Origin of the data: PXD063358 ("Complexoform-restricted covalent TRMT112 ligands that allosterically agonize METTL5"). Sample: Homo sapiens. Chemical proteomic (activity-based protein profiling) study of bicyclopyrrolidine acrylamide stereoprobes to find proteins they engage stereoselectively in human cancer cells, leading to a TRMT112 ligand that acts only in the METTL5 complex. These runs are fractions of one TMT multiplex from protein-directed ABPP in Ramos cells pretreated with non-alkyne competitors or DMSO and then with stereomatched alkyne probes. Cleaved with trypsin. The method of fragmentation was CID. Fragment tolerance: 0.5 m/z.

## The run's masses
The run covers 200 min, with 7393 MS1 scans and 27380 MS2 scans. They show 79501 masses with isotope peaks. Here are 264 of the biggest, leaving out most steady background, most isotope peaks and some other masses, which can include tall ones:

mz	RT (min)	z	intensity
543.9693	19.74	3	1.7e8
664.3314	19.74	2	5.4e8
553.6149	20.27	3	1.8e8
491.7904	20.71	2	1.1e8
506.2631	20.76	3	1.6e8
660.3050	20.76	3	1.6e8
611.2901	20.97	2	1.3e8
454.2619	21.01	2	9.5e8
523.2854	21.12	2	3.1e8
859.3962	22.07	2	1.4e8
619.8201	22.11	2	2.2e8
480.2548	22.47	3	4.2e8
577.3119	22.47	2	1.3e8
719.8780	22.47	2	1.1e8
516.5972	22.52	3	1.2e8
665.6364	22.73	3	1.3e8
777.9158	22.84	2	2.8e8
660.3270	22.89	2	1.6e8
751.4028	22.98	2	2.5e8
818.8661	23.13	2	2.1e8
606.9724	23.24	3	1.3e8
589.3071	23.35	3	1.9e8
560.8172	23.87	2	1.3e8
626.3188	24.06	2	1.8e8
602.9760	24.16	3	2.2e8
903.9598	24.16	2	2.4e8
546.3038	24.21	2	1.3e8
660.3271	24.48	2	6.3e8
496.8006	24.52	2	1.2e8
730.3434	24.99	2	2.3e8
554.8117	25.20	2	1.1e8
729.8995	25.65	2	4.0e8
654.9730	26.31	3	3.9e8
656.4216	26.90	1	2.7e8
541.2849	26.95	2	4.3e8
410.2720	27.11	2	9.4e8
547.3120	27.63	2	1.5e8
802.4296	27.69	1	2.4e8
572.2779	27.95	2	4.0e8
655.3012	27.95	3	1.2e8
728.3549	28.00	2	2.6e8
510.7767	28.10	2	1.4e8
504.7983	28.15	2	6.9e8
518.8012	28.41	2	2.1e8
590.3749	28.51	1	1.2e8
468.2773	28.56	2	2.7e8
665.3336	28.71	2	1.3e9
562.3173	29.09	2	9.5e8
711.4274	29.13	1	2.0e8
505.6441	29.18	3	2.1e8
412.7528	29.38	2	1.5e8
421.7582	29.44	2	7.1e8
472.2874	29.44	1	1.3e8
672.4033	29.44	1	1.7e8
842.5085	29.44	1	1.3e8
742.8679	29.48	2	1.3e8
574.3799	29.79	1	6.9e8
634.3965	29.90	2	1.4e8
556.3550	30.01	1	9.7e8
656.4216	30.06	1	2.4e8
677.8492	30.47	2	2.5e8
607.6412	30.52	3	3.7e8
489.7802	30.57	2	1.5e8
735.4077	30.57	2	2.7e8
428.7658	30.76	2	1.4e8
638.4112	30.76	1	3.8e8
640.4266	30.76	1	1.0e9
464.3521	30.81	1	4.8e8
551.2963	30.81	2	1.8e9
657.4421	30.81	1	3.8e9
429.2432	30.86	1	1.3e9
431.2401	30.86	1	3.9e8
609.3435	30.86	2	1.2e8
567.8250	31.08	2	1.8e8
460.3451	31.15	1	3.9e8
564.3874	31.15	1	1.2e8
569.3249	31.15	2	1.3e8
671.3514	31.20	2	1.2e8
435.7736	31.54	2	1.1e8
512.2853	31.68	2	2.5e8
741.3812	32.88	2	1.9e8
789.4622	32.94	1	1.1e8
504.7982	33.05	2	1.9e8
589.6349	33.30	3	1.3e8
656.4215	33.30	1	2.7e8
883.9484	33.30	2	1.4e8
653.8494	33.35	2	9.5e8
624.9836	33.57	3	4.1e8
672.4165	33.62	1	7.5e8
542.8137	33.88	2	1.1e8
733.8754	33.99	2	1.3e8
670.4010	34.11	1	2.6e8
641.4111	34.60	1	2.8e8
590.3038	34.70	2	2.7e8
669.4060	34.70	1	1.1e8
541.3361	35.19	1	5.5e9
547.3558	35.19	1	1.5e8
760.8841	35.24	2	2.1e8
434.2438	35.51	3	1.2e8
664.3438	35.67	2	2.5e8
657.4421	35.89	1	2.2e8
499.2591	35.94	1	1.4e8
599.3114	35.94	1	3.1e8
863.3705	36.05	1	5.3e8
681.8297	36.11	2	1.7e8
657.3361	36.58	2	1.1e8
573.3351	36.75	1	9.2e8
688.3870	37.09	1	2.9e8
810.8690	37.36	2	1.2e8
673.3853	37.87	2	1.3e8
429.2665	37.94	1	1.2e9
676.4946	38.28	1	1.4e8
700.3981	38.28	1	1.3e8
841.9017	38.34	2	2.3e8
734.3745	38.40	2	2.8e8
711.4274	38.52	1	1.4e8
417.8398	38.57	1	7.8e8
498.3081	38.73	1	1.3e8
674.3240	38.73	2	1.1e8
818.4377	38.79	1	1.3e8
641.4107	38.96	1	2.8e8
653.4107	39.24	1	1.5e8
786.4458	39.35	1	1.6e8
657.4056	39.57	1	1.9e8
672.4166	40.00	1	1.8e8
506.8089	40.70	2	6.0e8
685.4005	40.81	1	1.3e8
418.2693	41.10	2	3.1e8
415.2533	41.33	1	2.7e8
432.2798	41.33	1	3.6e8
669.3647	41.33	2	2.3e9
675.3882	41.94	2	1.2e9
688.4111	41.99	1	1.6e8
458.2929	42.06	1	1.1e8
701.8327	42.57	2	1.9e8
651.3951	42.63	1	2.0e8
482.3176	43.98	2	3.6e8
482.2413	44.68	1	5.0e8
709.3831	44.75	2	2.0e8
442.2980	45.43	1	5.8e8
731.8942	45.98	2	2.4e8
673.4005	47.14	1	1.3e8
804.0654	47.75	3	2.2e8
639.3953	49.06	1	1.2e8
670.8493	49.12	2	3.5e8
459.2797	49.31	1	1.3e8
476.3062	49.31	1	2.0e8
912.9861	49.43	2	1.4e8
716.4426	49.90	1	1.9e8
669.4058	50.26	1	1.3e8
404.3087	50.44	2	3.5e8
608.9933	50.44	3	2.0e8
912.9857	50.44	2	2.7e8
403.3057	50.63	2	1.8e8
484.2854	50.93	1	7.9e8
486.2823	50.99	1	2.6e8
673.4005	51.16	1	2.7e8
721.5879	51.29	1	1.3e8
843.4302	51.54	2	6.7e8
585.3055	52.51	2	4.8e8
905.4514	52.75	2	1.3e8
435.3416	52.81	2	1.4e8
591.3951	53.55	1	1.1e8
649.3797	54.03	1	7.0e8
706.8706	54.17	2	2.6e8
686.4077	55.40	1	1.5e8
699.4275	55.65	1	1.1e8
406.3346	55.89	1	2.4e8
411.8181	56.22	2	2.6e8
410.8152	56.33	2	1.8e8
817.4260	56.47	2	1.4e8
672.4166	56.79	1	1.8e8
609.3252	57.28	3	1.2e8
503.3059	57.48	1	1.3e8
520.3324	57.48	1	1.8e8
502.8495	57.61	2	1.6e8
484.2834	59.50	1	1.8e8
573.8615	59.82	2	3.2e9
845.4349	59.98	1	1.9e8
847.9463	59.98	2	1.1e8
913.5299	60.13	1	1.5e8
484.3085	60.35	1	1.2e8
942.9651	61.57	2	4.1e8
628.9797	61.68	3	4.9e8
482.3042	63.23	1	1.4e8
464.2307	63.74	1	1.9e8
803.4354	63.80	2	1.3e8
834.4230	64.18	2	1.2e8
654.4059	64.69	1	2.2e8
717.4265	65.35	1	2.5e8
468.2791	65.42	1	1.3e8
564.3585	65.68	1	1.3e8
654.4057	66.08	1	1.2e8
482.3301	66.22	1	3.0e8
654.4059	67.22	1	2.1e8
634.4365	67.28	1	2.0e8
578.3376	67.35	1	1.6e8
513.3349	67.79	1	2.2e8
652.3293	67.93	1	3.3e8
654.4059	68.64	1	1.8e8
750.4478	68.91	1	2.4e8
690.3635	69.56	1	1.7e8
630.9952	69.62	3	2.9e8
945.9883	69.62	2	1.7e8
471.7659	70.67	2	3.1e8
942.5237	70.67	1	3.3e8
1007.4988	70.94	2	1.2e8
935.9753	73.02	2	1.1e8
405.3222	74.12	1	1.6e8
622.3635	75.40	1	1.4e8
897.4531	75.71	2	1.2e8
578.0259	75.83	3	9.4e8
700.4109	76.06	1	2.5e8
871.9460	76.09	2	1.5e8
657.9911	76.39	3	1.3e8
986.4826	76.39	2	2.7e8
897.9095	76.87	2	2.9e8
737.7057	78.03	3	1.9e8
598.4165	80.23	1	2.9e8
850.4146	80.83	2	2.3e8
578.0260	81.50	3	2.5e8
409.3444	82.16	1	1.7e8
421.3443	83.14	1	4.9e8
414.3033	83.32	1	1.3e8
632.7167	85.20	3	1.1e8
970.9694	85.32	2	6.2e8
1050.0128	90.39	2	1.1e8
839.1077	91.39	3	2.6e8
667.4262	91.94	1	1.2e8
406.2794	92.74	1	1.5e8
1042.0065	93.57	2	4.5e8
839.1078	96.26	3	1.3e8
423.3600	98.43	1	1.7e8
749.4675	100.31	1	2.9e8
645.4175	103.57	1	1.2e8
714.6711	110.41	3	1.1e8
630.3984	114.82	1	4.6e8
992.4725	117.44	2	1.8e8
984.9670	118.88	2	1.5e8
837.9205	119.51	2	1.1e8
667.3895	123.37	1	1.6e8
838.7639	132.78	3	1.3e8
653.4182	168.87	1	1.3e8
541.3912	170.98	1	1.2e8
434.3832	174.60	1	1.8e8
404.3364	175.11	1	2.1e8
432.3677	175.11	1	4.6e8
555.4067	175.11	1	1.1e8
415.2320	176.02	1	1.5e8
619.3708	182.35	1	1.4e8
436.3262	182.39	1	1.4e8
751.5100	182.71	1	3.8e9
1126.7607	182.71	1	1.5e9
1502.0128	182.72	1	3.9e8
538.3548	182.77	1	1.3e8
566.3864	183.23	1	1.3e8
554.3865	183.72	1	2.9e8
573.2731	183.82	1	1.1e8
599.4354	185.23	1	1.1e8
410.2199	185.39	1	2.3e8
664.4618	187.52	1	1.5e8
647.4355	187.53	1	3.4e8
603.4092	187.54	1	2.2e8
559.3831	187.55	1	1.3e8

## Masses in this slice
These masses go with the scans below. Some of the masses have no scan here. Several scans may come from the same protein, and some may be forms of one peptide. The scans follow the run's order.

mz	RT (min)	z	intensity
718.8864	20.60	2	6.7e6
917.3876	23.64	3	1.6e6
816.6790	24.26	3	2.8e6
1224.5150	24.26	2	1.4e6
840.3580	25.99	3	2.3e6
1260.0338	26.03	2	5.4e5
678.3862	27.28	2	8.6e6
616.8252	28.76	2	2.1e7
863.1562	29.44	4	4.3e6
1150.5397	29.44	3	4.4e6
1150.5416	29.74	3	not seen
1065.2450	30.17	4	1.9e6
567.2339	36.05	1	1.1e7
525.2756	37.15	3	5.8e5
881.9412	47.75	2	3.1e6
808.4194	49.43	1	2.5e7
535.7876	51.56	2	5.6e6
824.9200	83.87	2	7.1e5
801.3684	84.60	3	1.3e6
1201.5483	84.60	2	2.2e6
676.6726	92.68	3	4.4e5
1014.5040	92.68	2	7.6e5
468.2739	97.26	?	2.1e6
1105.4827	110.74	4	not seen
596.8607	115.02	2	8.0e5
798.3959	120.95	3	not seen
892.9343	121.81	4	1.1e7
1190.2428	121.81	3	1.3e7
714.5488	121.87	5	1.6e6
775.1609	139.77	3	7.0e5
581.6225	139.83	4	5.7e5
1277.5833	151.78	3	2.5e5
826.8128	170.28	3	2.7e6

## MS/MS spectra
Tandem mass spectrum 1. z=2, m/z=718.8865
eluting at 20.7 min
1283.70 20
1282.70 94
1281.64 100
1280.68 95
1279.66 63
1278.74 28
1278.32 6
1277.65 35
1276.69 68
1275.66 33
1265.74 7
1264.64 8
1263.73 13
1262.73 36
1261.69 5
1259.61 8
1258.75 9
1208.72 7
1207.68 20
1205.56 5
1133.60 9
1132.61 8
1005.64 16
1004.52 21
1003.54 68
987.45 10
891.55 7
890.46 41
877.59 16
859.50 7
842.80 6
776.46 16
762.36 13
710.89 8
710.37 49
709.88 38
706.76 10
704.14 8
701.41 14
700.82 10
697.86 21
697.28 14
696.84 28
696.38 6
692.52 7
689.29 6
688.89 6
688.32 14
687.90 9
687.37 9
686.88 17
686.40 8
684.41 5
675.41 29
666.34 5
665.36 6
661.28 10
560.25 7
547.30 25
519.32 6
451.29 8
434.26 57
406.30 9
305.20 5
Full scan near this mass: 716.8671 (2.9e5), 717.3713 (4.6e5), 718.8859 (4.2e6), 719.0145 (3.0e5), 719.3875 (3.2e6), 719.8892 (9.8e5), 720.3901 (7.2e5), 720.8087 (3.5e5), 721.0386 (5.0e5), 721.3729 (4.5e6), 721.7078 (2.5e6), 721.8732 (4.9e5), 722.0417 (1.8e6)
Labelled peaks: 560.25 [y(4)], 661.28 [y(5) +T], 762.36 [y(6) +T], 890.46 [y(7) +Q], 1003.54 [y(8) +I], 434.26 [b(1) +(+304.21)-E], 547.30 [b(2) +I], 675.41 [b(3) +Q], 776.46 [b(4) +T], 877.59 [b(5) +T], 1133.60 [b(7) +QQ], 1262.73 [b(8) +E], 859.50 [b(5)-H2O], 406.30 [a(1)], 519.32 [a(2)], 710.37 [precursor-H2O²⁺], 891.55 [y(7)+i], 1004.52 [y(8)+i], 1263.73 [b(8)+i]
Proposed sequence: (+304.21)-EIQTTQQER, probability 99%

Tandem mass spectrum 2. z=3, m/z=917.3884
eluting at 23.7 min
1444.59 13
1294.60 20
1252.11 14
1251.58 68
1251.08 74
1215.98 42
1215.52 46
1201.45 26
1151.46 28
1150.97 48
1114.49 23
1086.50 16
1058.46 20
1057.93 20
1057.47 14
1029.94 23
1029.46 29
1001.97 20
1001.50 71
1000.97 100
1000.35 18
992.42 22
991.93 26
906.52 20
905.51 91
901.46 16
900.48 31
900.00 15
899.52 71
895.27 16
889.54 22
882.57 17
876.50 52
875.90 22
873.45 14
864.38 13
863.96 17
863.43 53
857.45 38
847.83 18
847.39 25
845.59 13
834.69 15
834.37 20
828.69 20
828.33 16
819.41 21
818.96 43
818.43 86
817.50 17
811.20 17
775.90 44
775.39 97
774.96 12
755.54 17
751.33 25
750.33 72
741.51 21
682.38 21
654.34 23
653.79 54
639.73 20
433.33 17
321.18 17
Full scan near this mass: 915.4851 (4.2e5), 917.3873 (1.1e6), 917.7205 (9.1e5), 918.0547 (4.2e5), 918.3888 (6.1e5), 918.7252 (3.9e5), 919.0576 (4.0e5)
Labelled peaks: 321.18 [y(4)], 750.33 [y(9)], 1000.35 [y(11) +SY], 1057.47 [y(12) +G], 1114.49 [y(13) +G], 1201.45 [y(14) +S], 1444.59 [y(17) +GGE], 653.79 [b(13)²⁺], 682.38 [b(14)²⁺ +G], 775.39 [b(16)²⁺ +GE], 818.96 [b(17)²⁺ +S], 847.39 [b(18)²⁺ +G], 875.90 [b(19)²⁺ +G], 1000.97 [b(21)²⁺ +SY], 1029.46 [b(22)²⁺ +G], 1057.93 [b(23)²⁺ +G], 1086.50 [b(24)²⁺ +G], 1150.97 [b(25)²⁺ +E], 1215.52 [b(26)²⁺ +E], 1251.08 [b(27)²⁺ +A], 1294.60 [b(28)²⁺ +S], 895.27 [y(10)-H2O], 991.93 [b(21)-H2O²⁺], 873.45 [a(8)], 751.33 [y(9)+i]
Proposed sequence: (+304.21)-GGSGGSHGGGSGFGGESGGSYGGGEEASGS, probability 99%

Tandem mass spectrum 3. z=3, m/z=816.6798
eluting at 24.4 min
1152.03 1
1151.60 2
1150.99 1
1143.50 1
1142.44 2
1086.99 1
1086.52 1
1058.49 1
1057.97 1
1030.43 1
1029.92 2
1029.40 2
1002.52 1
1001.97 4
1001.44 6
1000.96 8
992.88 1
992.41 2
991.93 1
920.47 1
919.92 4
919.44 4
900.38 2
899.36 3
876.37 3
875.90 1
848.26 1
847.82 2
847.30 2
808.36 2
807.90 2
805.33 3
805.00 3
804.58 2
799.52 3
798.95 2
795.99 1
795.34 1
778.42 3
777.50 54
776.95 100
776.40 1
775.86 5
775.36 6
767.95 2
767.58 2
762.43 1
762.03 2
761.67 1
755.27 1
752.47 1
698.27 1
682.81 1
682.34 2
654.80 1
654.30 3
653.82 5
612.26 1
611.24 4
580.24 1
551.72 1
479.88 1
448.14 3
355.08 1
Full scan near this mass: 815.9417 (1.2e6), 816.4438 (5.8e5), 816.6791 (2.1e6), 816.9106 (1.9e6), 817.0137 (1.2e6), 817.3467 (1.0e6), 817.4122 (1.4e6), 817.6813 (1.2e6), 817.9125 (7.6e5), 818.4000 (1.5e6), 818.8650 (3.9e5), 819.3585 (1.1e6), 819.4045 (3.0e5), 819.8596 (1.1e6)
Compared with scan 2, this peptide measures about 302.13 Da lighter. Recurring here: that scan's b(13)²⁺, b(14)²⁺, b(16)²⁺, b(21)²⁺ and b(22)²⁺. Shifted by that mass: that scan's y(9) to 448.14 (y(5) here), y(14) to 899.36 (y(10) here).
Labelled peaks: 448.14 [y(5)], 611.24 [y(6) +Y], 899.36 [y(10)], 653.82 [b(13)²⁺], 682.34 [b(14)²⁺ +G], 775.36 [b(16)²⁺ +GE], 919.44 [b(20)²⁺], 1000.96 [b(21)²⁺ +Y], 1029.40 [b(22)²⁺ +G], 612.26 [y(6)+i], 900.38 [y(10)+i]
Proposed sequence: (+304.21)-GGSGGSHGGGSGFGGESGGSYGGGEE, probability 90%

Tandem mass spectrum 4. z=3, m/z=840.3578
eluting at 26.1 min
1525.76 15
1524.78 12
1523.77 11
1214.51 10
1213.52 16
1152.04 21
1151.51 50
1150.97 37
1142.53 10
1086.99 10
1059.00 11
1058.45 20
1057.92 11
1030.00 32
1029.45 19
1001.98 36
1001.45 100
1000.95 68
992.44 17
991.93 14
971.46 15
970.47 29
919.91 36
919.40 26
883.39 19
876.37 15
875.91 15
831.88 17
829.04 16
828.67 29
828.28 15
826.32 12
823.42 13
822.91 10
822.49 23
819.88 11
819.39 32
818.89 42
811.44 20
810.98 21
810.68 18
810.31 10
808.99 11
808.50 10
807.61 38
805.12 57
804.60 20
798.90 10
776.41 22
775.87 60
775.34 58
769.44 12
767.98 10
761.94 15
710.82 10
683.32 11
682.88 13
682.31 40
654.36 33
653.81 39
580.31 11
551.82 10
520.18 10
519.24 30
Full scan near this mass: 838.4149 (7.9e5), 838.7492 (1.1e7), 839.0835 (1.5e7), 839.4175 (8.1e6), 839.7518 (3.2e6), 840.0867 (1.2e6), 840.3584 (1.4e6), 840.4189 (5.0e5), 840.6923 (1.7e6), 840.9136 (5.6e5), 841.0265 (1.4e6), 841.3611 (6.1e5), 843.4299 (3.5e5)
Relative to scan 3, this peptide measures about 71.03 Da heavier. The peaks in common include scan 3's b(13)²⁺, b(16)²⁺, b(20)²⁺, b(21)²⁺ and b(22)²⁺. Shifted by that mass: that scan's y(5) to 519.24 (y(6) here), y(6) to 682.31 (y(7) here), y(10) to 970.47 (y(11) here).
Labelled peaks: 519.24 [y(6)], 682.31 [y(7) +Y], 769.44 [y(8) +S], 826.32 [y(9) +G], 883.39 [y(10) +G], 970.47 [y(11) +S], 1213.52 [y(14) +GGE], 551.82 [b(11)²⁺], 580.31 [b(12)²⁺ +G], 653.81 [b(13)²⁺ +F], 710.82 [b(15)²⁺ +GG], 775.34 [b(16)²⁺ +E], 818.89 [b(17)²⁺ +S], 876.37 [b(19)²⁺ +GG], 919.40 [b(20)²⁺ +S], 1000.95 [b(21)²⁺ +Y], 1029.45 [b(22)²⁺ +G], 1058.45 [b(23)²⁺ +G], 1150.97 [b(25)²⁺ +GE], 991.93 [b(21)-H2O²⁺], 520.18 [y(6)+i], 971.46 [y(11)+i], 1214.51 [y(14)+i]
Proposed sequence: (+304.21)-GGSGGSHGGGSGFGGESGGSYGGGEEA, probability 99%

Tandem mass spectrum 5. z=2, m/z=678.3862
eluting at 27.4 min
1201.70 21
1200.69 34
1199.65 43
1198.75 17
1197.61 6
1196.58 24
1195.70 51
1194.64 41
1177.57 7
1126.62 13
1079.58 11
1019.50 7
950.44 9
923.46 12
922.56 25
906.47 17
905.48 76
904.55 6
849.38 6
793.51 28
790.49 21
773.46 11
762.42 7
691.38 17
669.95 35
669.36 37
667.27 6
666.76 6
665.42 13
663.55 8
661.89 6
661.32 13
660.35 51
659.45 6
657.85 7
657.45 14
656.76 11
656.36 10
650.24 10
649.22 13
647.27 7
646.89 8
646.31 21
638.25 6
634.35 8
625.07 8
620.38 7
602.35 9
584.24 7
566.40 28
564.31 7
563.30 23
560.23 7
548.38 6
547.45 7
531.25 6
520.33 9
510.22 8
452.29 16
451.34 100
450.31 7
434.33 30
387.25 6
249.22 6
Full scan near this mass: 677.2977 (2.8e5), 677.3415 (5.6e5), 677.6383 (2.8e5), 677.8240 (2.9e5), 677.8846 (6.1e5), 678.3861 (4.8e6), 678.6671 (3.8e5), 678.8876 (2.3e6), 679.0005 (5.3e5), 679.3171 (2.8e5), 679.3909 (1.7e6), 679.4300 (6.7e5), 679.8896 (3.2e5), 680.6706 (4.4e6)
Labelled peaks: 451.34 [y(1) +K(+304.21)], 566.40 [y(2) +D], 665.42 [y(3) +V], 793.51 [y(5) +GA], 922.56 [y(6) +E], 434.33 [b(1) +(+304.21)-E], 563.30 [b(2) +E], 620.38 [b(3) +G], 691.38 [b(4) +A], 790.49 [b(5) +V], 905.48 [b(6) +D], 904.55 [y(6)-H2O], 602.35 [b(3)-H2O], 762.42 [a(5)], 669.36 [precursor-H2O²⁺], 452.29 [y(1)+i], 564.31 [b(2)+i], 906.47 [b(6)+i], 923.46 [y(6)+i]
Proposed sequence: (+304.21)-EEGAVDK(+304.21), probability 99%

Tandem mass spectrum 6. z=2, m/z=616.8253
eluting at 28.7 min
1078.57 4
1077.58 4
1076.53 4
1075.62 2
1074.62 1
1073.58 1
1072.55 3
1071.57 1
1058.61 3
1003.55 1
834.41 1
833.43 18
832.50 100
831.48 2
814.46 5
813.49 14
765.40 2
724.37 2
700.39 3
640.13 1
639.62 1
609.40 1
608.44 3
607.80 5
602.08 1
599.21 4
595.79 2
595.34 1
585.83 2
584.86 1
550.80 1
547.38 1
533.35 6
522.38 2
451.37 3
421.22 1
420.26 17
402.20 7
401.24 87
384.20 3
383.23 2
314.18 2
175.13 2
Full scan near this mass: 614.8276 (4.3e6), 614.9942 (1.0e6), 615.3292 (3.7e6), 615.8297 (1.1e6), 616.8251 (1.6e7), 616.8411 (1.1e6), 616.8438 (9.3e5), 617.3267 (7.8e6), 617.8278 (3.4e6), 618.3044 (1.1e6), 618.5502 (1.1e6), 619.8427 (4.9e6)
Labelled peaks: 175.13 [y(1) +R], 401.24 [y(3) +PE], 700.39 [y(6) +PSD], 813.49 [y(7) +L], 420.26 [b(1) +(+304.21)-D], 533.35 [b(2) +L], 832.50 [b(5) +PSD], 1058.61 [b(7) +PE], 383.23 [y(3)-H2O], 384.20 [y(3)-NH3], 607.80 [precursor-H2O²⁺], 402.20 [y(3)+i], 421.22 [b(1)+i], 833.43 [b(5)+i]
Proposed sequence: (+304.21)-DLPSDPER, probability 98%

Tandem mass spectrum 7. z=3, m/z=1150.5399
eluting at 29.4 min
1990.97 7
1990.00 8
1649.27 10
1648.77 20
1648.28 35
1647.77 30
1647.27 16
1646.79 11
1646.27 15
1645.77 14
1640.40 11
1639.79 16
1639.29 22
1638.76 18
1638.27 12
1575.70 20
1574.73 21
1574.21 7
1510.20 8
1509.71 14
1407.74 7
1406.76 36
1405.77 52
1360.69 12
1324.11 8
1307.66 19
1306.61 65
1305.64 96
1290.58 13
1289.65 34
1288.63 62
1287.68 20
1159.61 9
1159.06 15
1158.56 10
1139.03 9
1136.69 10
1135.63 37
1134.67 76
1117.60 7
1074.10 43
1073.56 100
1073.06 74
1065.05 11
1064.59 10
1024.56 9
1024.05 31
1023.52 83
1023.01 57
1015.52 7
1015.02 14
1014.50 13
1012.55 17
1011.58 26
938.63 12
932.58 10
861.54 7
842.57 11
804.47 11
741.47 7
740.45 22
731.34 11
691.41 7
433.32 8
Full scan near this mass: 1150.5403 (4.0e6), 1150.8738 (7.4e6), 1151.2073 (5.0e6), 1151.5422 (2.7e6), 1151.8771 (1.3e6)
Labelled peaks: 731.34 [y(6)], 1305.64 [y(12)], 1574.73 [y(15) +PGD], 1023.01 [y(19)²⁺], 1158.56 [y(22)²⁺ +GVD], 691.41 [b(4)], 804.47 [b(5) +L], 861.54 [b(6) +G], 932.58 [b(7) +A], 1134.67 [b(9) +SD], 1405.77 [b(12) +GVD], 938.63 [b(16)²⁺], 1073.06 [b(19)²⁺ +PGD], 1574.21 [b(29)²⁺], 1638.27 [b(30)²⁺ +E], 842.57 [y(7)-NH3], 1288.63 [y(12)-NH3], 1117.60 [b(9)-NH3], 433.32 [y(3) or b(1)], 1135.63 [b(9)+i], 1289.65 [y(12)-NH3+i], 1306.61 [y(12)+i], 1406.76 [b(12)+i], 1575.70 [y(15)+i]
Proposed sequence: (+304.21)-QGNSLGASDGVDNTVRPGDQGSSSQPNSEER, probability 99%

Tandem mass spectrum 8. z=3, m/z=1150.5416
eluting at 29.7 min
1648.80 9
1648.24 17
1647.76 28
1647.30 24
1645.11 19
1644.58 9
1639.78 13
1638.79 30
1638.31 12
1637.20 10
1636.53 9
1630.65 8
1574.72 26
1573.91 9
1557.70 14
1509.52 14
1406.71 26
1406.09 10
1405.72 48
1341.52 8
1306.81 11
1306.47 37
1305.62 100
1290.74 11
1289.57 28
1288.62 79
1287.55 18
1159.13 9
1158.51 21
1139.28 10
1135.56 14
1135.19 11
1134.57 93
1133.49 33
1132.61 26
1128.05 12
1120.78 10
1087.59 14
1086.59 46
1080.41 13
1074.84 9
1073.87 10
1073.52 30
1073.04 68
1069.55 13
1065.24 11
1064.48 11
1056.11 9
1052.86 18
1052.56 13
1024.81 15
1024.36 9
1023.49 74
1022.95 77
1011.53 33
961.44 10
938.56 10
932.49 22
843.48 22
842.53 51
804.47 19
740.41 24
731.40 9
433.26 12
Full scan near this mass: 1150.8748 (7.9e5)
The same precursor as scan 7 and at about the same time. The peaks in common include scan 7's b(19)²⁺, b(29)²⁺, b(30)²⁺, y(6), y(12), y(15), y(19)²⁺ and y(22)²⁺.
Labelled peaks: 731.40 [y(6)], 1305.62 [y(12)], 1574.72 [y(15) +PGD], 1022.95 [y(19)²⁺], 1080.41 [y(20)²⁺ +D], 1158.51 [y(22)²⁺ +GV], 804.47 [b(5)], 932.49 [b(7) +GA], 1134.57 [b(9) +SD], 1405.72 [b(12) +GVD], 938.56 [b(16)²⁺], 1073.04 [b(19)²⁺ +PGD], 1573.91 [b(29)²⁺], 1638.31 [b(30)²⁺ +E], 1557.70 [y(15)-NH3], 1128.05 [b(20)-H2O²⁺], 433.26 [y(3) or b(1)], 1509.52 [b(28)²⁺ or y(30)²⁺], 1306.47 [y(12)+i]
Proposed sequence: (+304.21)-QGNSLGASDGVDNTVRPGDQGSSSQPNSEER, probability 90%

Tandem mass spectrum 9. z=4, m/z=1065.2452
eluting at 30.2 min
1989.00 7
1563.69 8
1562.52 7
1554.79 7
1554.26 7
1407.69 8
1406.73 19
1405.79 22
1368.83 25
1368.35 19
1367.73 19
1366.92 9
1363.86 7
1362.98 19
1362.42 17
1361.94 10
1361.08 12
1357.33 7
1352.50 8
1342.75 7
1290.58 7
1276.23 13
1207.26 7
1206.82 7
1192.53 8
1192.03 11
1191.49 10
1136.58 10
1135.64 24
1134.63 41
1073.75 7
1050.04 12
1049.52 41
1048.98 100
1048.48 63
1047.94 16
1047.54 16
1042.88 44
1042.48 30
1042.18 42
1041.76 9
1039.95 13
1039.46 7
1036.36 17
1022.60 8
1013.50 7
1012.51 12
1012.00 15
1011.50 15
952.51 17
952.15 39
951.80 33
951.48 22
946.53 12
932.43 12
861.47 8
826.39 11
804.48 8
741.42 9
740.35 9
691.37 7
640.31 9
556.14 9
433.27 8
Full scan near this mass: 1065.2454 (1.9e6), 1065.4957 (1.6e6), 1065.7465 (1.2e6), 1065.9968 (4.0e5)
Labelled peaks: 640.31 [y(5)], 826.39 [y(7) +GE], 951.80 [y(26)³⁺], 1562.52 [y(29)²⁺ +GVD], 1042.18 [y(29)³⁺], 433.27 [b(1) +(+304.21)-Q], 691.37 [b(4) +GNS], 804.48 [b(5) +L], 861.47 [b(6) +G], 932.43 [b(7) +A], 1134.63 [b(9) +SD], 1290.58 [b(11) +GV], 1405.79 [b(12) +D], 1206.82 [b(33)³⁺], 1047.94 [y(19)-H2O²⁺], 1191.49 [y(22)²⁺ or b(10)], 1135.64 [b(9)+i], 1406.73 [b(12)+i]
Proposed sequence: (+304.21)-QGNSLGASDGVDNTVRPGDQGSSSQPNSEERGENTSYR as its M+1 isotope, probability 85%

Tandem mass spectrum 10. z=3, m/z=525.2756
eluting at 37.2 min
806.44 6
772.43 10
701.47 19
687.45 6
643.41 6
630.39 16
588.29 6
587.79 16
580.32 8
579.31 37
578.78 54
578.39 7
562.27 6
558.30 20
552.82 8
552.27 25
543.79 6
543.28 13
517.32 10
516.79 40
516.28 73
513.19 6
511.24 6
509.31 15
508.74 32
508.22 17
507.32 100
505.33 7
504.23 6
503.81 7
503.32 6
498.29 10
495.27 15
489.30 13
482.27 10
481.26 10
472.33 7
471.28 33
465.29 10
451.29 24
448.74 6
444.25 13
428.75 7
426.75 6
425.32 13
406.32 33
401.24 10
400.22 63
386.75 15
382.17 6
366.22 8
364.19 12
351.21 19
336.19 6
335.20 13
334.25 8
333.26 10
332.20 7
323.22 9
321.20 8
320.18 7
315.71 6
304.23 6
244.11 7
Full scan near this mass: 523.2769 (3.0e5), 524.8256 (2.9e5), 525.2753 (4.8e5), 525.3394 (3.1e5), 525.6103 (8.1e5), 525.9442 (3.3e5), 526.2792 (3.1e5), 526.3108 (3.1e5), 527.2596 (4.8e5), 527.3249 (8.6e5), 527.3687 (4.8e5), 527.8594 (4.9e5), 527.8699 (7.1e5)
Labelled peaks: 400.22 [y(3) +PQR], 471.28 [y(4) +A], 558.30 [y(5) +S], 687.45 [y(6) +E], 630.39 [b(3) +(+304.21)-DPL], 701.47 [b(4) +A], 772.43 [b(5) +A], 444.25 [b(6)²⁺ +D], 508.74 [b(7)²⁺ +E], 552.27 [b(8)²⁺ +S], 587.79 [b(9)²⁺ +A], 543.28 [b(8)-H2O²⁺], 578.78 [b(9)-H2O²⁺], 489.30 [a(2)], 401.24 [y(3)+i], 472.33 [y(4)+i]
Proposed sequence: (+304.21)-DPLAADESAPQR, probability 99%

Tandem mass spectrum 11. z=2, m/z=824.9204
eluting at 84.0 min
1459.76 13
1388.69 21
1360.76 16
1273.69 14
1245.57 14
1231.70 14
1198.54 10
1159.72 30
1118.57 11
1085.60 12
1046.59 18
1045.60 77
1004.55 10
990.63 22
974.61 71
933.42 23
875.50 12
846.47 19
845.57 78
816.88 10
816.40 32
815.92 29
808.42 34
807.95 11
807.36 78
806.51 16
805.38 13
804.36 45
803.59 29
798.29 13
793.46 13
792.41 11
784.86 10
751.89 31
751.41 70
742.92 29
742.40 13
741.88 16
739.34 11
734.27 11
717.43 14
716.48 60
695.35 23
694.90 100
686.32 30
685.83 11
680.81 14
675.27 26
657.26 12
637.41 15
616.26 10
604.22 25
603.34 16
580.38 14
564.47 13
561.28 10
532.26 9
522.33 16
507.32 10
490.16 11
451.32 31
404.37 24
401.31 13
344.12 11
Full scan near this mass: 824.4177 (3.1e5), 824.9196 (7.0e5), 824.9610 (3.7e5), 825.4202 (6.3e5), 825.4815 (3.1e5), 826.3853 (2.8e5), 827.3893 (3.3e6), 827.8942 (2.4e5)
Labelled peaks: 490.16 [y(4)], 604.22 [y(5) +N], 675.27 [y(6) +A], 804.36 [y(7) +E], 933.42 [y(8) +E], 1245.57 [y(11) +QAL], 404.37 [b(1) +(+304.21)-V], 532.26 [b(2) +Q], 603.34 [b(3) +A], 716.48 [b(4) +L], 845.57 [b(5) +E], 974.61 [b(6) +E], 1045.60 [b(7) +A], 1159.72 [b(8) +N], 1273.69 [b(9) +N], 1388.69 [b(10) +D], 1360.76 [a(10)], 816.40 [precursor-H2O²⁺], 717.43 [b(4)+i], 805.38 [y(7)+i], 846.47 [b(5)+i]
Proposed sequence: (+304.21)-VQALEEANNDLE, probability 99%

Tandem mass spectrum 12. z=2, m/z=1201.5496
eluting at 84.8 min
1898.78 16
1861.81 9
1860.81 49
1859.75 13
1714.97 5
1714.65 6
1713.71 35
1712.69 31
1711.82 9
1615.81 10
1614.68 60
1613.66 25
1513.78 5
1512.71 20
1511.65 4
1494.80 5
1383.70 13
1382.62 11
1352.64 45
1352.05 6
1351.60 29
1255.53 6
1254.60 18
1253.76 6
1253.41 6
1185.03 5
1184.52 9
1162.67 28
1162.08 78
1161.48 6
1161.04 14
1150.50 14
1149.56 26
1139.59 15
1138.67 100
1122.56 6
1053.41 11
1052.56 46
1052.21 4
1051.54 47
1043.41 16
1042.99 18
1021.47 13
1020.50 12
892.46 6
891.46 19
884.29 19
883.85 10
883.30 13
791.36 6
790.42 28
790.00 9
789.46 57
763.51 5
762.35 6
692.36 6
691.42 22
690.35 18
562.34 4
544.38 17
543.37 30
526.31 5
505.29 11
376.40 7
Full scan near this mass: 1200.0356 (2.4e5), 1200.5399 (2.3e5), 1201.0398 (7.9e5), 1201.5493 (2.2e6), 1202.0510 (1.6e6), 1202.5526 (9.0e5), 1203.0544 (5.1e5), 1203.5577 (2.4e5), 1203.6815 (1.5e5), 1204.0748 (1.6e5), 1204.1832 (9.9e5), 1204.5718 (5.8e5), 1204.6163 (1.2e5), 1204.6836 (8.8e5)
Labelled peaks: 543.37 [y(5)], 690.35 [y(6) +F], 789.46 [y(7) +V], 1051.54 [y(9) +FD], 1253.76 [y(11) +SD], 1382.62 [y(12) +E], 1511.65 [y(13) +E], 1711.82 [y(15) +AE], 376.40 [b(1) +(+304.21)-A], 505.29 [b(2) +E], 562.34 [b(3) +G], 691.42 [b(4) +E], 762.35 [b(5) +A], 891.46 [b(6) +E], 1020.50 [b(7) +E], 1149.56 [b(8) +E], 1351.60 [b(10) +SD], 1613.66 [b(12) +FD], 1712.69 [b(13) +V], 1859.75 [b(14) +F], 1494.80 [y(13)-NH3], 692.36 [b(4)+i], 892.46 [b(6)+i], 1150.50 [b(8)+i], 1713.71 [b(13)+i]
Proposed sequence: (+304.21)-AEGEAEEESDFDVFPSSPR, probability 99%

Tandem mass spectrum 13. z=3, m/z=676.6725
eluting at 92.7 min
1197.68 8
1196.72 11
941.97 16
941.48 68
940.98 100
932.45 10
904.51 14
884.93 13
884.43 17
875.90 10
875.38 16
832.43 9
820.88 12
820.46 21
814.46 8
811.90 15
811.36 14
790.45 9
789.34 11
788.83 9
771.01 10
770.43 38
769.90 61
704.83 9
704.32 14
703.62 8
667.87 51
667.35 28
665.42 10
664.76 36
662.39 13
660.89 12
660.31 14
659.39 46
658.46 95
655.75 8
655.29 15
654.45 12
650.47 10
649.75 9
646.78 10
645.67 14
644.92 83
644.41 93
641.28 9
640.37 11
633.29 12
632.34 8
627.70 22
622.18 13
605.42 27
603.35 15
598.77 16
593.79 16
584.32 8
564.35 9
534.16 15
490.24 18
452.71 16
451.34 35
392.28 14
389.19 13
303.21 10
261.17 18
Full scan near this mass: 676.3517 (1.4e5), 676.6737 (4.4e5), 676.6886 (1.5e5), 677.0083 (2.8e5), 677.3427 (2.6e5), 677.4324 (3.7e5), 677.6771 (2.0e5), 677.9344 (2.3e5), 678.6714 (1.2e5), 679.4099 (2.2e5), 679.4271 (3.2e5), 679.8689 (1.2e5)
Labelled peaks: 261.17 [y(2) +IE], 389.19 [y(3) +Q], 490.24 [y(4) +T], 603.35 [y(5) +I], 832.43 [y(7) +TQ], 662.39 [b(3) +(+304.21)-DIE], 904.51 [b(5) +NQ], 1196.72 [b(7) +YE], 598.77 [b(7)²⁺], 769.90 [b(10)²⁺ +TQI], 820.46 [b(11)²⁺ +T], 884.43 [b(12)²⁺ +Q], 940.98 [b(13)²⁺ +I], 814.46 [y(7)-H2O], 644.41 [b(3)-H2O], 640.37 [b(8)-H2O²⁺], 392.28 [a(1)], 1197.68 [b(7)+i]
Proposed sequence: (+304.21)-DIENQYETQITQIE, probability 90%

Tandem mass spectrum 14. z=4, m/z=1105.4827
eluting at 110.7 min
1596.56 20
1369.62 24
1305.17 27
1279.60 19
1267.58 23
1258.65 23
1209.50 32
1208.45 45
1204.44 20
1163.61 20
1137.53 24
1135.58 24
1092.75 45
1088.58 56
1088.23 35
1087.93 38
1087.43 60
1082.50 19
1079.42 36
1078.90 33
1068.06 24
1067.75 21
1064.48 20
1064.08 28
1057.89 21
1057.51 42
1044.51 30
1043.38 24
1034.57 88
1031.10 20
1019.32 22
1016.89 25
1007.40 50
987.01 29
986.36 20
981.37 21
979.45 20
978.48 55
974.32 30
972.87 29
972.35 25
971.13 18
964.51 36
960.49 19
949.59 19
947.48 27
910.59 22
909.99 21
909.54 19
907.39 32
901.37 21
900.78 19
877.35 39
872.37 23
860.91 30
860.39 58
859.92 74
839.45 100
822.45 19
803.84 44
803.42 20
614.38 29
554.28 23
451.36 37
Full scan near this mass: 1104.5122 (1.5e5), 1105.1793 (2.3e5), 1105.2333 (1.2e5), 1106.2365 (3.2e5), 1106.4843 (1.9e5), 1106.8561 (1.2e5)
Labelled peaks: 554.28 [y(4)], 877.35 [y(6) +C(+57.02)Y], 978.48 [y(7) +T], 1208.45 [y(9) +TE], 1279.60 [y(10) +A], 907.39 [b(5)], 1135.58 [b(7) +VE], 1267.58 [b(20)²⁺], 979.45 [y(7)+i], 1209.50 [y(9)+i]
Proposed sequence: (+304.21)-C(+57.02)DPTEVELDNQIVTATQSNIC(+57.02)DEDSATETC(+57.02)YTYDR as its M+1 isotope, probability 20%; (+304.21)-C(+57.02)DPTEVELDNQIVTATQSN(+0.98)IC(+57.02)DEDSATETC(+57.02)YTYDR, probability 15%; (+304.21)-C(+57.02)DPTEVELDN(+0.98)QIVTATQSNIC(+57.02)DEDSATETC(+57.02)YTYDR, probability 15%
The extra dalton could be deamidation or an isotope peak.

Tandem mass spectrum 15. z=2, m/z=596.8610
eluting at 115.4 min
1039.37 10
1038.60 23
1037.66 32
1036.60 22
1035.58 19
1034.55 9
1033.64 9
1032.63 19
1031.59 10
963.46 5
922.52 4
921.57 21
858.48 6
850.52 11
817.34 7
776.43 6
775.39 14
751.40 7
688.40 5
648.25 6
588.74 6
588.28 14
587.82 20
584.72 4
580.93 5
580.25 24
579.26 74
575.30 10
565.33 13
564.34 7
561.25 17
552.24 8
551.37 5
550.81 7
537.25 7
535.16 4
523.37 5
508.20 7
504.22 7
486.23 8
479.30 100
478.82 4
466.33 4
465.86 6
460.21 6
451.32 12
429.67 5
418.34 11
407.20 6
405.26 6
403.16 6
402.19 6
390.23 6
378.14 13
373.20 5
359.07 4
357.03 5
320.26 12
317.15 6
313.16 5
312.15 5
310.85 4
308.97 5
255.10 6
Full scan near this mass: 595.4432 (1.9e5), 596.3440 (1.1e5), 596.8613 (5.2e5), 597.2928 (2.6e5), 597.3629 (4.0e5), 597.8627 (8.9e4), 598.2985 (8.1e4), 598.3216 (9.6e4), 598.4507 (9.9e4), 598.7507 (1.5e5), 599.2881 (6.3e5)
Labelled peaks: 775.39 [y(6)], 418.34 [b(1) +(+304.21)-L], 565.33 [b(2) +F], 751.40 [b(3) +W], 850.52 [b(4) +V], 921.57 [b(5) +A], 255.10 [y(2)-NH3], 390.23 [a(1)], 587.82 [precursor-H2O²⁺], 776.43 [y(6)+i], 922.52 [b(5)+i]
Proposed sequence: (+304.21)-LFWVAPR, probability 90%

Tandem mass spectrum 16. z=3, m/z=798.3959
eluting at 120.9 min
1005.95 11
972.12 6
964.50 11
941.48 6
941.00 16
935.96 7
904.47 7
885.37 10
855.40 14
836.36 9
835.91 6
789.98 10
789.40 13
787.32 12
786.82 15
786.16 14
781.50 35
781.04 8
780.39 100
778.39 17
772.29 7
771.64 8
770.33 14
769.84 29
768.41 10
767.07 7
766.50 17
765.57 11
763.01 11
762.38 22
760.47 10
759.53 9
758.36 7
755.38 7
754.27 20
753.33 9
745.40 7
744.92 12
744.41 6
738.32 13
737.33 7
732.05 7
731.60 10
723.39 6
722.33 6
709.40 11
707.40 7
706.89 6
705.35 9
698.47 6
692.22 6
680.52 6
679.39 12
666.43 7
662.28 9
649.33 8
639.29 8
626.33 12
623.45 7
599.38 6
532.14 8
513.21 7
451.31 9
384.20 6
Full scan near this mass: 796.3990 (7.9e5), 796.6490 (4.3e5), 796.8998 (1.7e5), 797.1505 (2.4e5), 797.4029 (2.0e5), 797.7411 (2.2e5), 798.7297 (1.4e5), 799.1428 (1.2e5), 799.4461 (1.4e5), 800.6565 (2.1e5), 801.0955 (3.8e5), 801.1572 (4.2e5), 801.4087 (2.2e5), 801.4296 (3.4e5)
Compared with scan 13, the neutral mass is about 365.17 Da heavier. Recurring here: scan 13's b(3), b(5), b(10)²⁺ and b(13)²⁺. Moved by the same mass: scan 13's y(2) to 626.33 (y(5) here), y(3) to 754.27 (y(6) here), y(4) to 855.40 (y(7) here).
Labelled peaks: 384.20 [y(3) +HEV], 513.21 [y(4) +E], 626.33 [y(5) +I], 754.27 [y(6) +Q], 855.40 [y(7) +T], 599.38 [y(10)²⁺ +TQI], 745.40 [y(12)²⁺ +YE], 662.28 [b(3) +(+304.21)-DIE], 904.47 [b(5) +NQ], 649.33 [b(8)²⁺ +YET], 769.84 [b(10)²⁺ +QI], 941.00 [b(13)²⁺ +TQI], 758.36 [b(4)-H2O], 755.38 [y(6)+i]
Proposed sequence: (+304.21)-DIENQYETQITQIEHEV, probability 90%

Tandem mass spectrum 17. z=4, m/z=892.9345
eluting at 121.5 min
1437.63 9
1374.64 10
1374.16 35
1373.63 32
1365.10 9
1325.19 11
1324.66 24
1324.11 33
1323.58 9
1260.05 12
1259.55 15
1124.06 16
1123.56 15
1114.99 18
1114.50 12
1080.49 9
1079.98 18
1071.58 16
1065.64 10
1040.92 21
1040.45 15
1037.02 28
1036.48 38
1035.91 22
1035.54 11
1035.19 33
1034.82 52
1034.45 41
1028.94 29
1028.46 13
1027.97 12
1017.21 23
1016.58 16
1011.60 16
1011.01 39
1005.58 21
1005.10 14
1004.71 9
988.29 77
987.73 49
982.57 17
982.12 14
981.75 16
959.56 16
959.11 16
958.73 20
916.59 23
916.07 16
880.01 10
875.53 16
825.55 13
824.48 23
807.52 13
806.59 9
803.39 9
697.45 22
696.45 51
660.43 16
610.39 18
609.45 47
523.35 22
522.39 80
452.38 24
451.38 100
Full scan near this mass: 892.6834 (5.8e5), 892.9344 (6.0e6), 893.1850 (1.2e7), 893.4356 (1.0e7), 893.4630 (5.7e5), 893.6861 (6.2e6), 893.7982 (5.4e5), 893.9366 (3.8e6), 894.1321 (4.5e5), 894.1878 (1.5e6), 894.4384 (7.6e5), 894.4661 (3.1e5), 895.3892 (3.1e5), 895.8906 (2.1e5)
Labelled peaks: 451.38 [y(1) +K(+304.21)], 522.39 [y(2) +A], 609.45 [y(3) +S], 696.45 [y(4) +S], 824.48 [y(5) +Q], 1324.66 [y(10)], 1036.48 [b(17)²⁺], 1079.98 [b(18)²⁺ +S], 1323.58 [b(23)²⁺], 807.52 [y(5)-NH3], 452.38 [y(1)+i], 523.35 [y(2)+i], 610.39 [y(3)+i], 697.45 [y(4)+i], 825.55 [y(5)+i]
Proposed sequence: DIENQYETQITQIEHEVSSSGQEVQSSAK(+304.21), probability 90%

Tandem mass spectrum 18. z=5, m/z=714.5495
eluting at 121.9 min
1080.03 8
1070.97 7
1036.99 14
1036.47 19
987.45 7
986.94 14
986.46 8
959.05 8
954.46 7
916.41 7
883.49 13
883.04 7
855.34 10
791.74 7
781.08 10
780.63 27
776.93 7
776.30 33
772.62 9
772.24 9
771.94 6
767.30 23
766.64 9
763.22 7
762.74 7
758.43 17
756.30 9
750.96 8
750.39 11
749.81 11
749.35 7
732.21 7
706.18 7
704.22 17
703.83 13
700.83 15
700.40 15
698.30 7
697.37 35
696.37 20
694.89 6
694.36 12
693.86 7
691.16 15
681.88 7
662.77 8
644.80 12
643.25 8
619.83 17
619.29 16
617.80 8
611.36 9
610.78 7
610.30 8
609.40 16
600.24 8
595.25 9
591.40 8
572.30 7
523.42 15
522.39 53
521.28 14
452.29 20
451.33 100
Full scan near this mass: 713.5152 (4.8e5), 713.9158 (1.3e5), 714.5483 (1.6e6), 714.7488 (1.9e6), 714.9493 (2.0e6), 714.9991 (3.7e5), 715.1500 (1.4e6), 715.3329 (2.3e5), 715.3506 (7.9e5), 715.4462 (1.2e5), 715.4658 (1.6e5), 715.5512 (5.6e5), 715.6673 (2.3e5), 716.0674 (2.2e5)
Same neutral mass as scan 17, in a different charge state and at about the same time. Shared peaks include that scan's b(17)²⁺, y(1), y(2), y(3) and y(4).
Labelled peaks: 451.33 [y(1) +K(+304.21)], 522.39 [y(2) +A], 609.40 [y(3) +S], 696.37 [y(4) +S], 600.24 [b(5)], 763.22 [b(6) +Y], 986.94 [b(16)²⁺], 1036.47 [b(17)²⁺ +V], 452.29 [y(1)+i], 523.42 [y(2)+i], 610.30 [y(3)+i]
Proposed sequence: DIENQYETQITQIEHEVSSSGQEVQSSAK(+304.21), probability 90%

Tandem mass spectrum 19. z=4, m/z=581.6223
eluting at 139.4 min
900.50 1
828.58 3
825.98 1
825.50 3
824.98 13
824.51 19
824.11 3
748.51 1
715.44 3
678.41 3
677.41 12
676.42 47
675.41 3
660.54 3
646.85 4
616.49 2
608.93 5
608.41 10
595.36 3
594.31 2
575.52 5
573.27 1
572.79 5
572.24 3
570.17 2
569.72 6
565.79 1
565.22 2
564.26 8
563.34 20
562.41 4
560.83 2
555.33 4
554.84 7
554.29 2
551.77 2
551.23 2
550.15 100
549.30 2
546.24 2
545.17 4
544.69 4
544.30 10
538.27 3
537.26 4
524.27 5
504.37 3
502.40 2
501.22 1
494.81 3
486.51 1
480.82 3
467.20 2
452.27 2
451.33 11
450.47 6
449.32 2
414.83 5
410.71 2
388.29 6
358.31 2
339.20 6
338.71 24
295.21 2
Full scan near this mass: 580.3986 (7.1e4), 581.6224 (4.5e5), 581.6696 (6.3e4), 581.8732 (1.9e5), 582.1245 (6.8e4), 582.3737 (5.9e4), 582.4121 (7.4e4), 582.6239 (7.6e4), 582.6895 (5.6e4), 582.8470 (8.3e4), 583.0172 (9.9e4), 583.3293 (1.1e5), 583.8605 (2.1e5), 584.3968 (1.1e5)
Labelled peaks: 451.33 [y(1) +K(+304.21)], 676.42 [y(3) +PQ], 338.71 [y(3)²⁺], 715.44 [b(4)], 828.58 [b(5) +L], 608.41 [b(8)²⁺ +C(+57.02)NL], 824.51 [b(9)²⁺ +K(+304.21)], 452.27 [y(1)+i], 677.41 [y(3)+i]
Proposed sequence: (+304.21)-LVVVLC(+57.02)NLK(+304.21)PQK(+304.21), probability 99%

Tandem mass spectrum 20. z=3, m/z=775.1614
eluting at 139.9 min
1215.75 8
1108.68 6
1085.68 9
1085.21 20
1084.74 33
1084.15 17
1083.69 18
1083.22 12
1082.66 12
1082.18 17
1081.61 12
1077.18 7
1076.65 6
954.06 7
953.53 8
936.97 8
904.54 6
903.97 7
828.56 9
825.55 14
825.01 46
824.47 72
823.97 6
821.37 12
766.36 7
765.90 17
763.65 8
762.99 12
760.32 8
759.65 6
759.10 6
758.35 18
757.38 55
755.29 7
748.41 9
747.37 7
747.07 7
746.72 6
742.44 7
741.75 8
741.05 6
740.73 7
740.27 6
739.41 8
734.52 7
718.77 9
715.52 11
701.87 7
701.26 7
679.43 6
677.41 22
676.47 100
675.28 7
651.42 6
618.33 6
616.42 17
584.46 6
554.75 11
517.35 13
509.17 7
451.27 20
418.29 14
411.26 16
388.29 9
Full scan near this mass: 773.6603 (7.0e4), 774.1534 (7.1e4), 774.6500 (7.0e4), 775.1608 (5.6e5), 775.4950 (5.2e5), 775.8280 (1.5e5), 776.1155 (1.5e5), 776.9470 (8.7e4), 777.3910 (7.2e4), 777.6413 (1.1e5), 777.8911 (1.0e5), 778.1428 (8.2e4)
Same neutral mass as scan 19, in a different charge state and at about the same time. Shared peaks include that scan's b(4), b(5), b(9)²⁺, y(1) and y(3).
Labelled peaks: 451.27 [y(1) +K(+304.21)], 676.47 [y(3) +PQ], 1108.68 [y(4) +K(+304.21)], 748.41 [y(7)²⁺ +C(+57.02)NL], 903.97 [y(10)²⁺ +VVL], 953.53 [y(11)²⁺ +V], 418.29 [b(1) +(+304.21)-L], 517.35 [b(2) +V], 616.42 [b(3) +V], 715.52 [b(4) +V], 828.56 [b(5) +L], 1215.75 [b(8) +C(+57.02)NL], 824.47 [b(9)²⁺ +K(+304.21)], 936.97 [b(11)²⁺ +PQ], 1084.74 [b(7)-H2O], 677.41 [y(3)+i]
Proposed sequence: (+304.21)-LVVVLC(+57.02)NLK(+304.21)PQK(+304.21), probability 99%

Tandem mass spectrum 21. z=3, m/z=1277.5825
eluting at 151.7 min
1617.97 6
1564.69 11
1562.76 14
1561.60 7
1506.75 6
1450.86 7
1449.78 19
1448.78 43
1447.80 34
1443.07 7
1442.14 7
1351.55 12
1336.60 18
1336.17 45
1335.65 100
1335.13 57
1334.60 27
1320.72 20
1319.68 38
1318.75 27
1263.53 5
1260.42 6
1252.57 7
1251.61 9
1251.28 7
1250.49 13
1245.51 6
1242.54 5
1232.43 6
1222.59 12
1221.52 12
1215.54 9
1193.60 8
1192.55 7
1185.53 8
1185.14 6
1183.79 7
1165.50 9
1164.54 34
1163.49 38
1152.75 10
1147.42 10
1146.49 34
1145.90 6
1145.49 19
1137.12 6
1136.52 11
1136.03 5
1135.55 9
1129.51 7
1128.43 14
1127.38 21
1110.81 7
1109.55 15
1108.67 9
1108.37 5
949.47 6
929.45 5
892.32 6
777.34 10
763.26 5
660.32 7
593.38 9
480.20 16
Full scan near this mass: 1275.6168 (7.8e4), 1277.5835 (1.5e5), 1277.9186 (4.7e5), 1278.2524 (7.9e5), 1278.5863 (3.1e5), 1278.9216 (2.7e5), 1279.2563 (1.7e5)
Labelled peaks: 480.20 [y(4)], 593.38 [y(5) +I], 777.34 [y(7) +AI], 892.32 [y(8) +D], 1108.67 [y(10) +SE], 1221.52 [y(11) +L], 1318.75 [y(12) +P], 1447.80 [y(13) +E], 1617.97 [y(15) +GI], 1185.14 [y(21)²⁺], 1242.54 [y(22)²⁺ +D], 1334.60 [y(24)²⁺ +SP], 949.47 [b(9)], 1163.49 [b(11) +DV], 1250.49 [b(12) +S], 1561.60 [b(15) +PDV], 1192.55 [b(22)²⁺], 1145.49 [b(11)-H2O], 1146.49 [b(11)-NH3], 1232.43 [b(12)-H2O], 1222.59 [a(12)], 1135.55 [y(20)²⁺ or a(11)], 1147.42 [b(11)-NH3+i], 1164.54 [b(11)+i]
Proposed sequence: TSESITSNEDVSPDVC(+57.02)DEFTGIEPLSEDAIITGFR, probability 90%

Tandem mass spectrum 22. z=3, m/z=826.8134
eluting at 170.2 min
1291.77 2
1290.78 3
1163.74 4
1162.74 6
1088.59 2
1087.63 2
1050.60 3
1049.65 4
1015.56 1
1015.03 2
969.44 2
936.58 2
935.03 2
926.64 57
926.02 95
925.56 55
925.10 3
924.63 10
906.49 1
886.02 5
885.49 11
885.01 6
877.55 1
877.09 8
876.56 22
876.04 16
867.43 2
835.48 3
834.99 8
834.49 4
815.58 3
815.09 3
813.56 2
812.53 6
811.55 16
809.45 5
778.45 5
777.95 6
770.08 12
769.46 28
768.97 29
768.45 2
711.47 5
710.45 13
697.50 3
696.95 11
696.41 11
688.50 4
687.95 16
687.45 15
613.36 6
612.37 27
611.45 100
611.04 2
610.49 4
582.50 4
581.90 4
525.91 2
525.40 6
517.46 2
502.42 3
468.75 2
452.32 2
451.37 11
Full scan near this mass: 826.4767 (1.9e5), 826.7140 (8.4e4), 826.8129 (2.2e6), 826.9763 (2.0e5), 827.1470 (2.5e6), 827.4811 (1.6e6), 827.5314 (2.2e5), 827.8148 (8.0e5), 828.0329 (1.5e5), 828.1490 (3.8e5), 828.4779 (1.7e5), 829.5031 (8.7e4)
Labelled peaks: 451.37 [y(1) +K(+304.21)], 611.45 [y(2) +C(+57.02)], 710.45 [y(3) +V], 811.55 [y(4) +T], 924.63 [y(5) +L], 1087.63 [y(6) +Y], 517.46 [b(2) +(+304.21)-VI], 936.58 [b(5) +YQQ], 1049.65 [b(6) +I], 1162.74 [b(7) +I], 581.90 [b(7)²⁺], 1290.78 [b(8) +Q], 696.41 [b(9)²⁺ +T], 885.49 [b(12)²⁺ +YLT], 687.45 [b(9)-H2O²⁺], 768.97 [b(10)-H2O²⁺], 876.04 [b(12)-H2O²⁺], 926.02 [b(13)-H2O²⁺], 452.32 [y(1)+i], 612.37 [y(2)+i], 711.47 [y(3)+i], 812.53 [y(4)+i], 1050.60 [b(6)+i], 1088.59 [y(6)+i], 1163.74 [b(7)+i], 1291.77 [b(8)+i]
Proposed sequence: (+304.21)-VIYQQIIQTYLTVC(+57.02)K(+304.21), probability 99%

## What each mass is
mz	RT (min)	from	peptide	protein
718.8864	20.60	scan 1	(+304.21)-EIQTTQQER	BUB1B
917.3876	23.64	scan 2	(+304.21)-GGSGGSHGGGSGFGGESGGSYGGGEEASGS	KRT9 (or a close relative), a contaminant
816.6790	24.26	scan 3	(+304.21)-GGSGGSHGGGSGFGGESGGSYGGGEE	KRT9 (or a close relative), a contaminant
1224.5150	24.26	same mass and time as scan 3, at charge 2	(+304.21)-GGSGGSHGGGSGFGGESGGSYGGGEE	KRT9 (or a close relative), a contaminant
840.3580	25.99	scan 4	(+304.21)-GGSGGSHGGGSGFGGESGGSYGGGEEA	KRT9 (or a close relative), a contaminant
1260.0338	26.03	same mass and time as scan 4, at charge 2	(+304.21)-GGSGGSHGGGSGFGGESGGSYGGGEEA	KRT9 (or a close relative), a contaminant
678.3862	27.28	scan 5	(+304.21)-EEGAVDK(+304.21)	NCAPG2
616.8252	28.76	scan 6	(+304.21)-DLPSDPER	BUB1B
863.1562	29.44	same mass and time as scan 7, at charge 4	(+304.21)-QGNSLGASDGVDNTVRPGDQGSSSQPNSEER	HJURP
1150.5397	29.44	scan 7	(+304.21)-QGNSLGASDGVDNTVRPGDQGSSSQPNSEER	HJURP
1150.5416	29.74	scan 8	(+304.21)-QGNSLGASDGVDNTVRPGDQGSSSQPNSEER	HJURP
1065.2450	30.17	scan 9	(+304.21)-QGNSLGASDGVDNTVRPGDQGSSSQPNSEERGENTSYR as its M+1 isotope	HJURP
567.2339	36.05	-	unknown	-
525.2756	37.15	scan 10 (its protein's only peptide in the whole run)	(+304.21)-DPLAADESAPQR	LTV1 (rests on one peptide)
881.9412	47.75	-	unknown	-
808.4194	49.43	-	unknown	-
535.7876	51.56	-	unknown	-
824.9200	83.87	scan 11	(+304.21)-VQALEEANNDLE	KRT9 (or a close relative), a contaminant
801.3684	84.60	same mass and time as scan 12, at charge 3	(+304.21)-AEGEAEEESDFDVFPSSPR	CDC37L1
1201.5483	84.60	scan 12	(+304.21)-AEGEAEEESDFDVFPSSPR	CDC37L1
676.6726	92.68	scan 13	(+304.21)-DIENQYETQITQIE	KRT9 (or a close relative), a contaminant
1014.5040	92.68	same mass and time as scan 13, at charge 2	(+304.21)-DIENQYETQITQIE	KRT9 (or a close relative), a contaminant
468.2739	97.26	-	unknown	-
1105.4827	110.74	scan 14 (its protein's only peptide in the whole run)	(+304.21)-C(+57.02)DPTEVELDNQIVTATQSNIC(+57.02)DEDSATETC(+57.02)YTYDR as its M+1 isotope (only a guess)	JCHAIN, if the peptide is right (rests on one peptide)
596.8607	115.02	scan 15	(+304.21)-LFWVAPR	BUB1B
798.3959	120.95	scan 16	(+304.21)-DIENQYETQITQIEHEV	KRT9 (or a close relative), a contaminant
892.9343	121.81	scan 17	DIENQYETQITQIEHEVSSSGQEVQSSAK(+304.21)	KRT9 (or a close relative), a contaminant
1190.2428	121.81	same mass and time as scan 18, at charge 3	DIENQYETQITQIEHEVSSSGQEVQSSAK(+304.21)	KRT9 (or a close relative), a contaminant
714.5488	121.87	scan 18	DIENQYETQITQIEHEVSSSGQEVQSSAK(+304.21)	KRT9 (or a close relative), a contaminant
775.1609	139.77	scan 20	(+304.21)-LVVVLC(+57.02)NLK(+304.21)PQK(+304.21)	YARS1
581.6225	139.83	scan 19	(+304.21)-LVVVLC(+57.02)NLK(+304.21)PQK(+304.21)	YARS1
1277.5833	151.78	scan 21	TSESITSNEDVSPDVC(+57.02)DEFTGIEPLSEDAIITGFR	BUB1B
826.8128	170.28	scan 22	(+304.21)-VIYQQIIQTYLTVC(+57.02)K(+304.21)	NCAPG2

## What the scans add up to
- Scans 1, 6, 15 and 21: 4 peptides of Mitotic checkpoint serine/threonine-protein kinase BUB1 beta (BUB1B, O60566). These scans cover residues 455-463, 563-597, 630-637 and 780-786 of its 1050 residues.
- Scans 2, 3, 4, 11, 13, 16, 17 and 18: 7 peptides of Keratin, type I cytoskeletal 9 (KRT9, P35527), a common contaminant. These scans cover residues 171-182, 340-368 and 580-609 of its 623 residues.
- Scans 5 and 22: 2 peptides of Condensin-2 complex subunit G2 (NCAPG2, Q86XI2). These scans cover residues 698-704 and 875-889 of its 1143 residues.
- Scans 7, 8 and 9: 2 peptides of Holliday junction recognition protein (HJURP, Q8NCD3). These scans cover residues 694-731 of its 748 residues.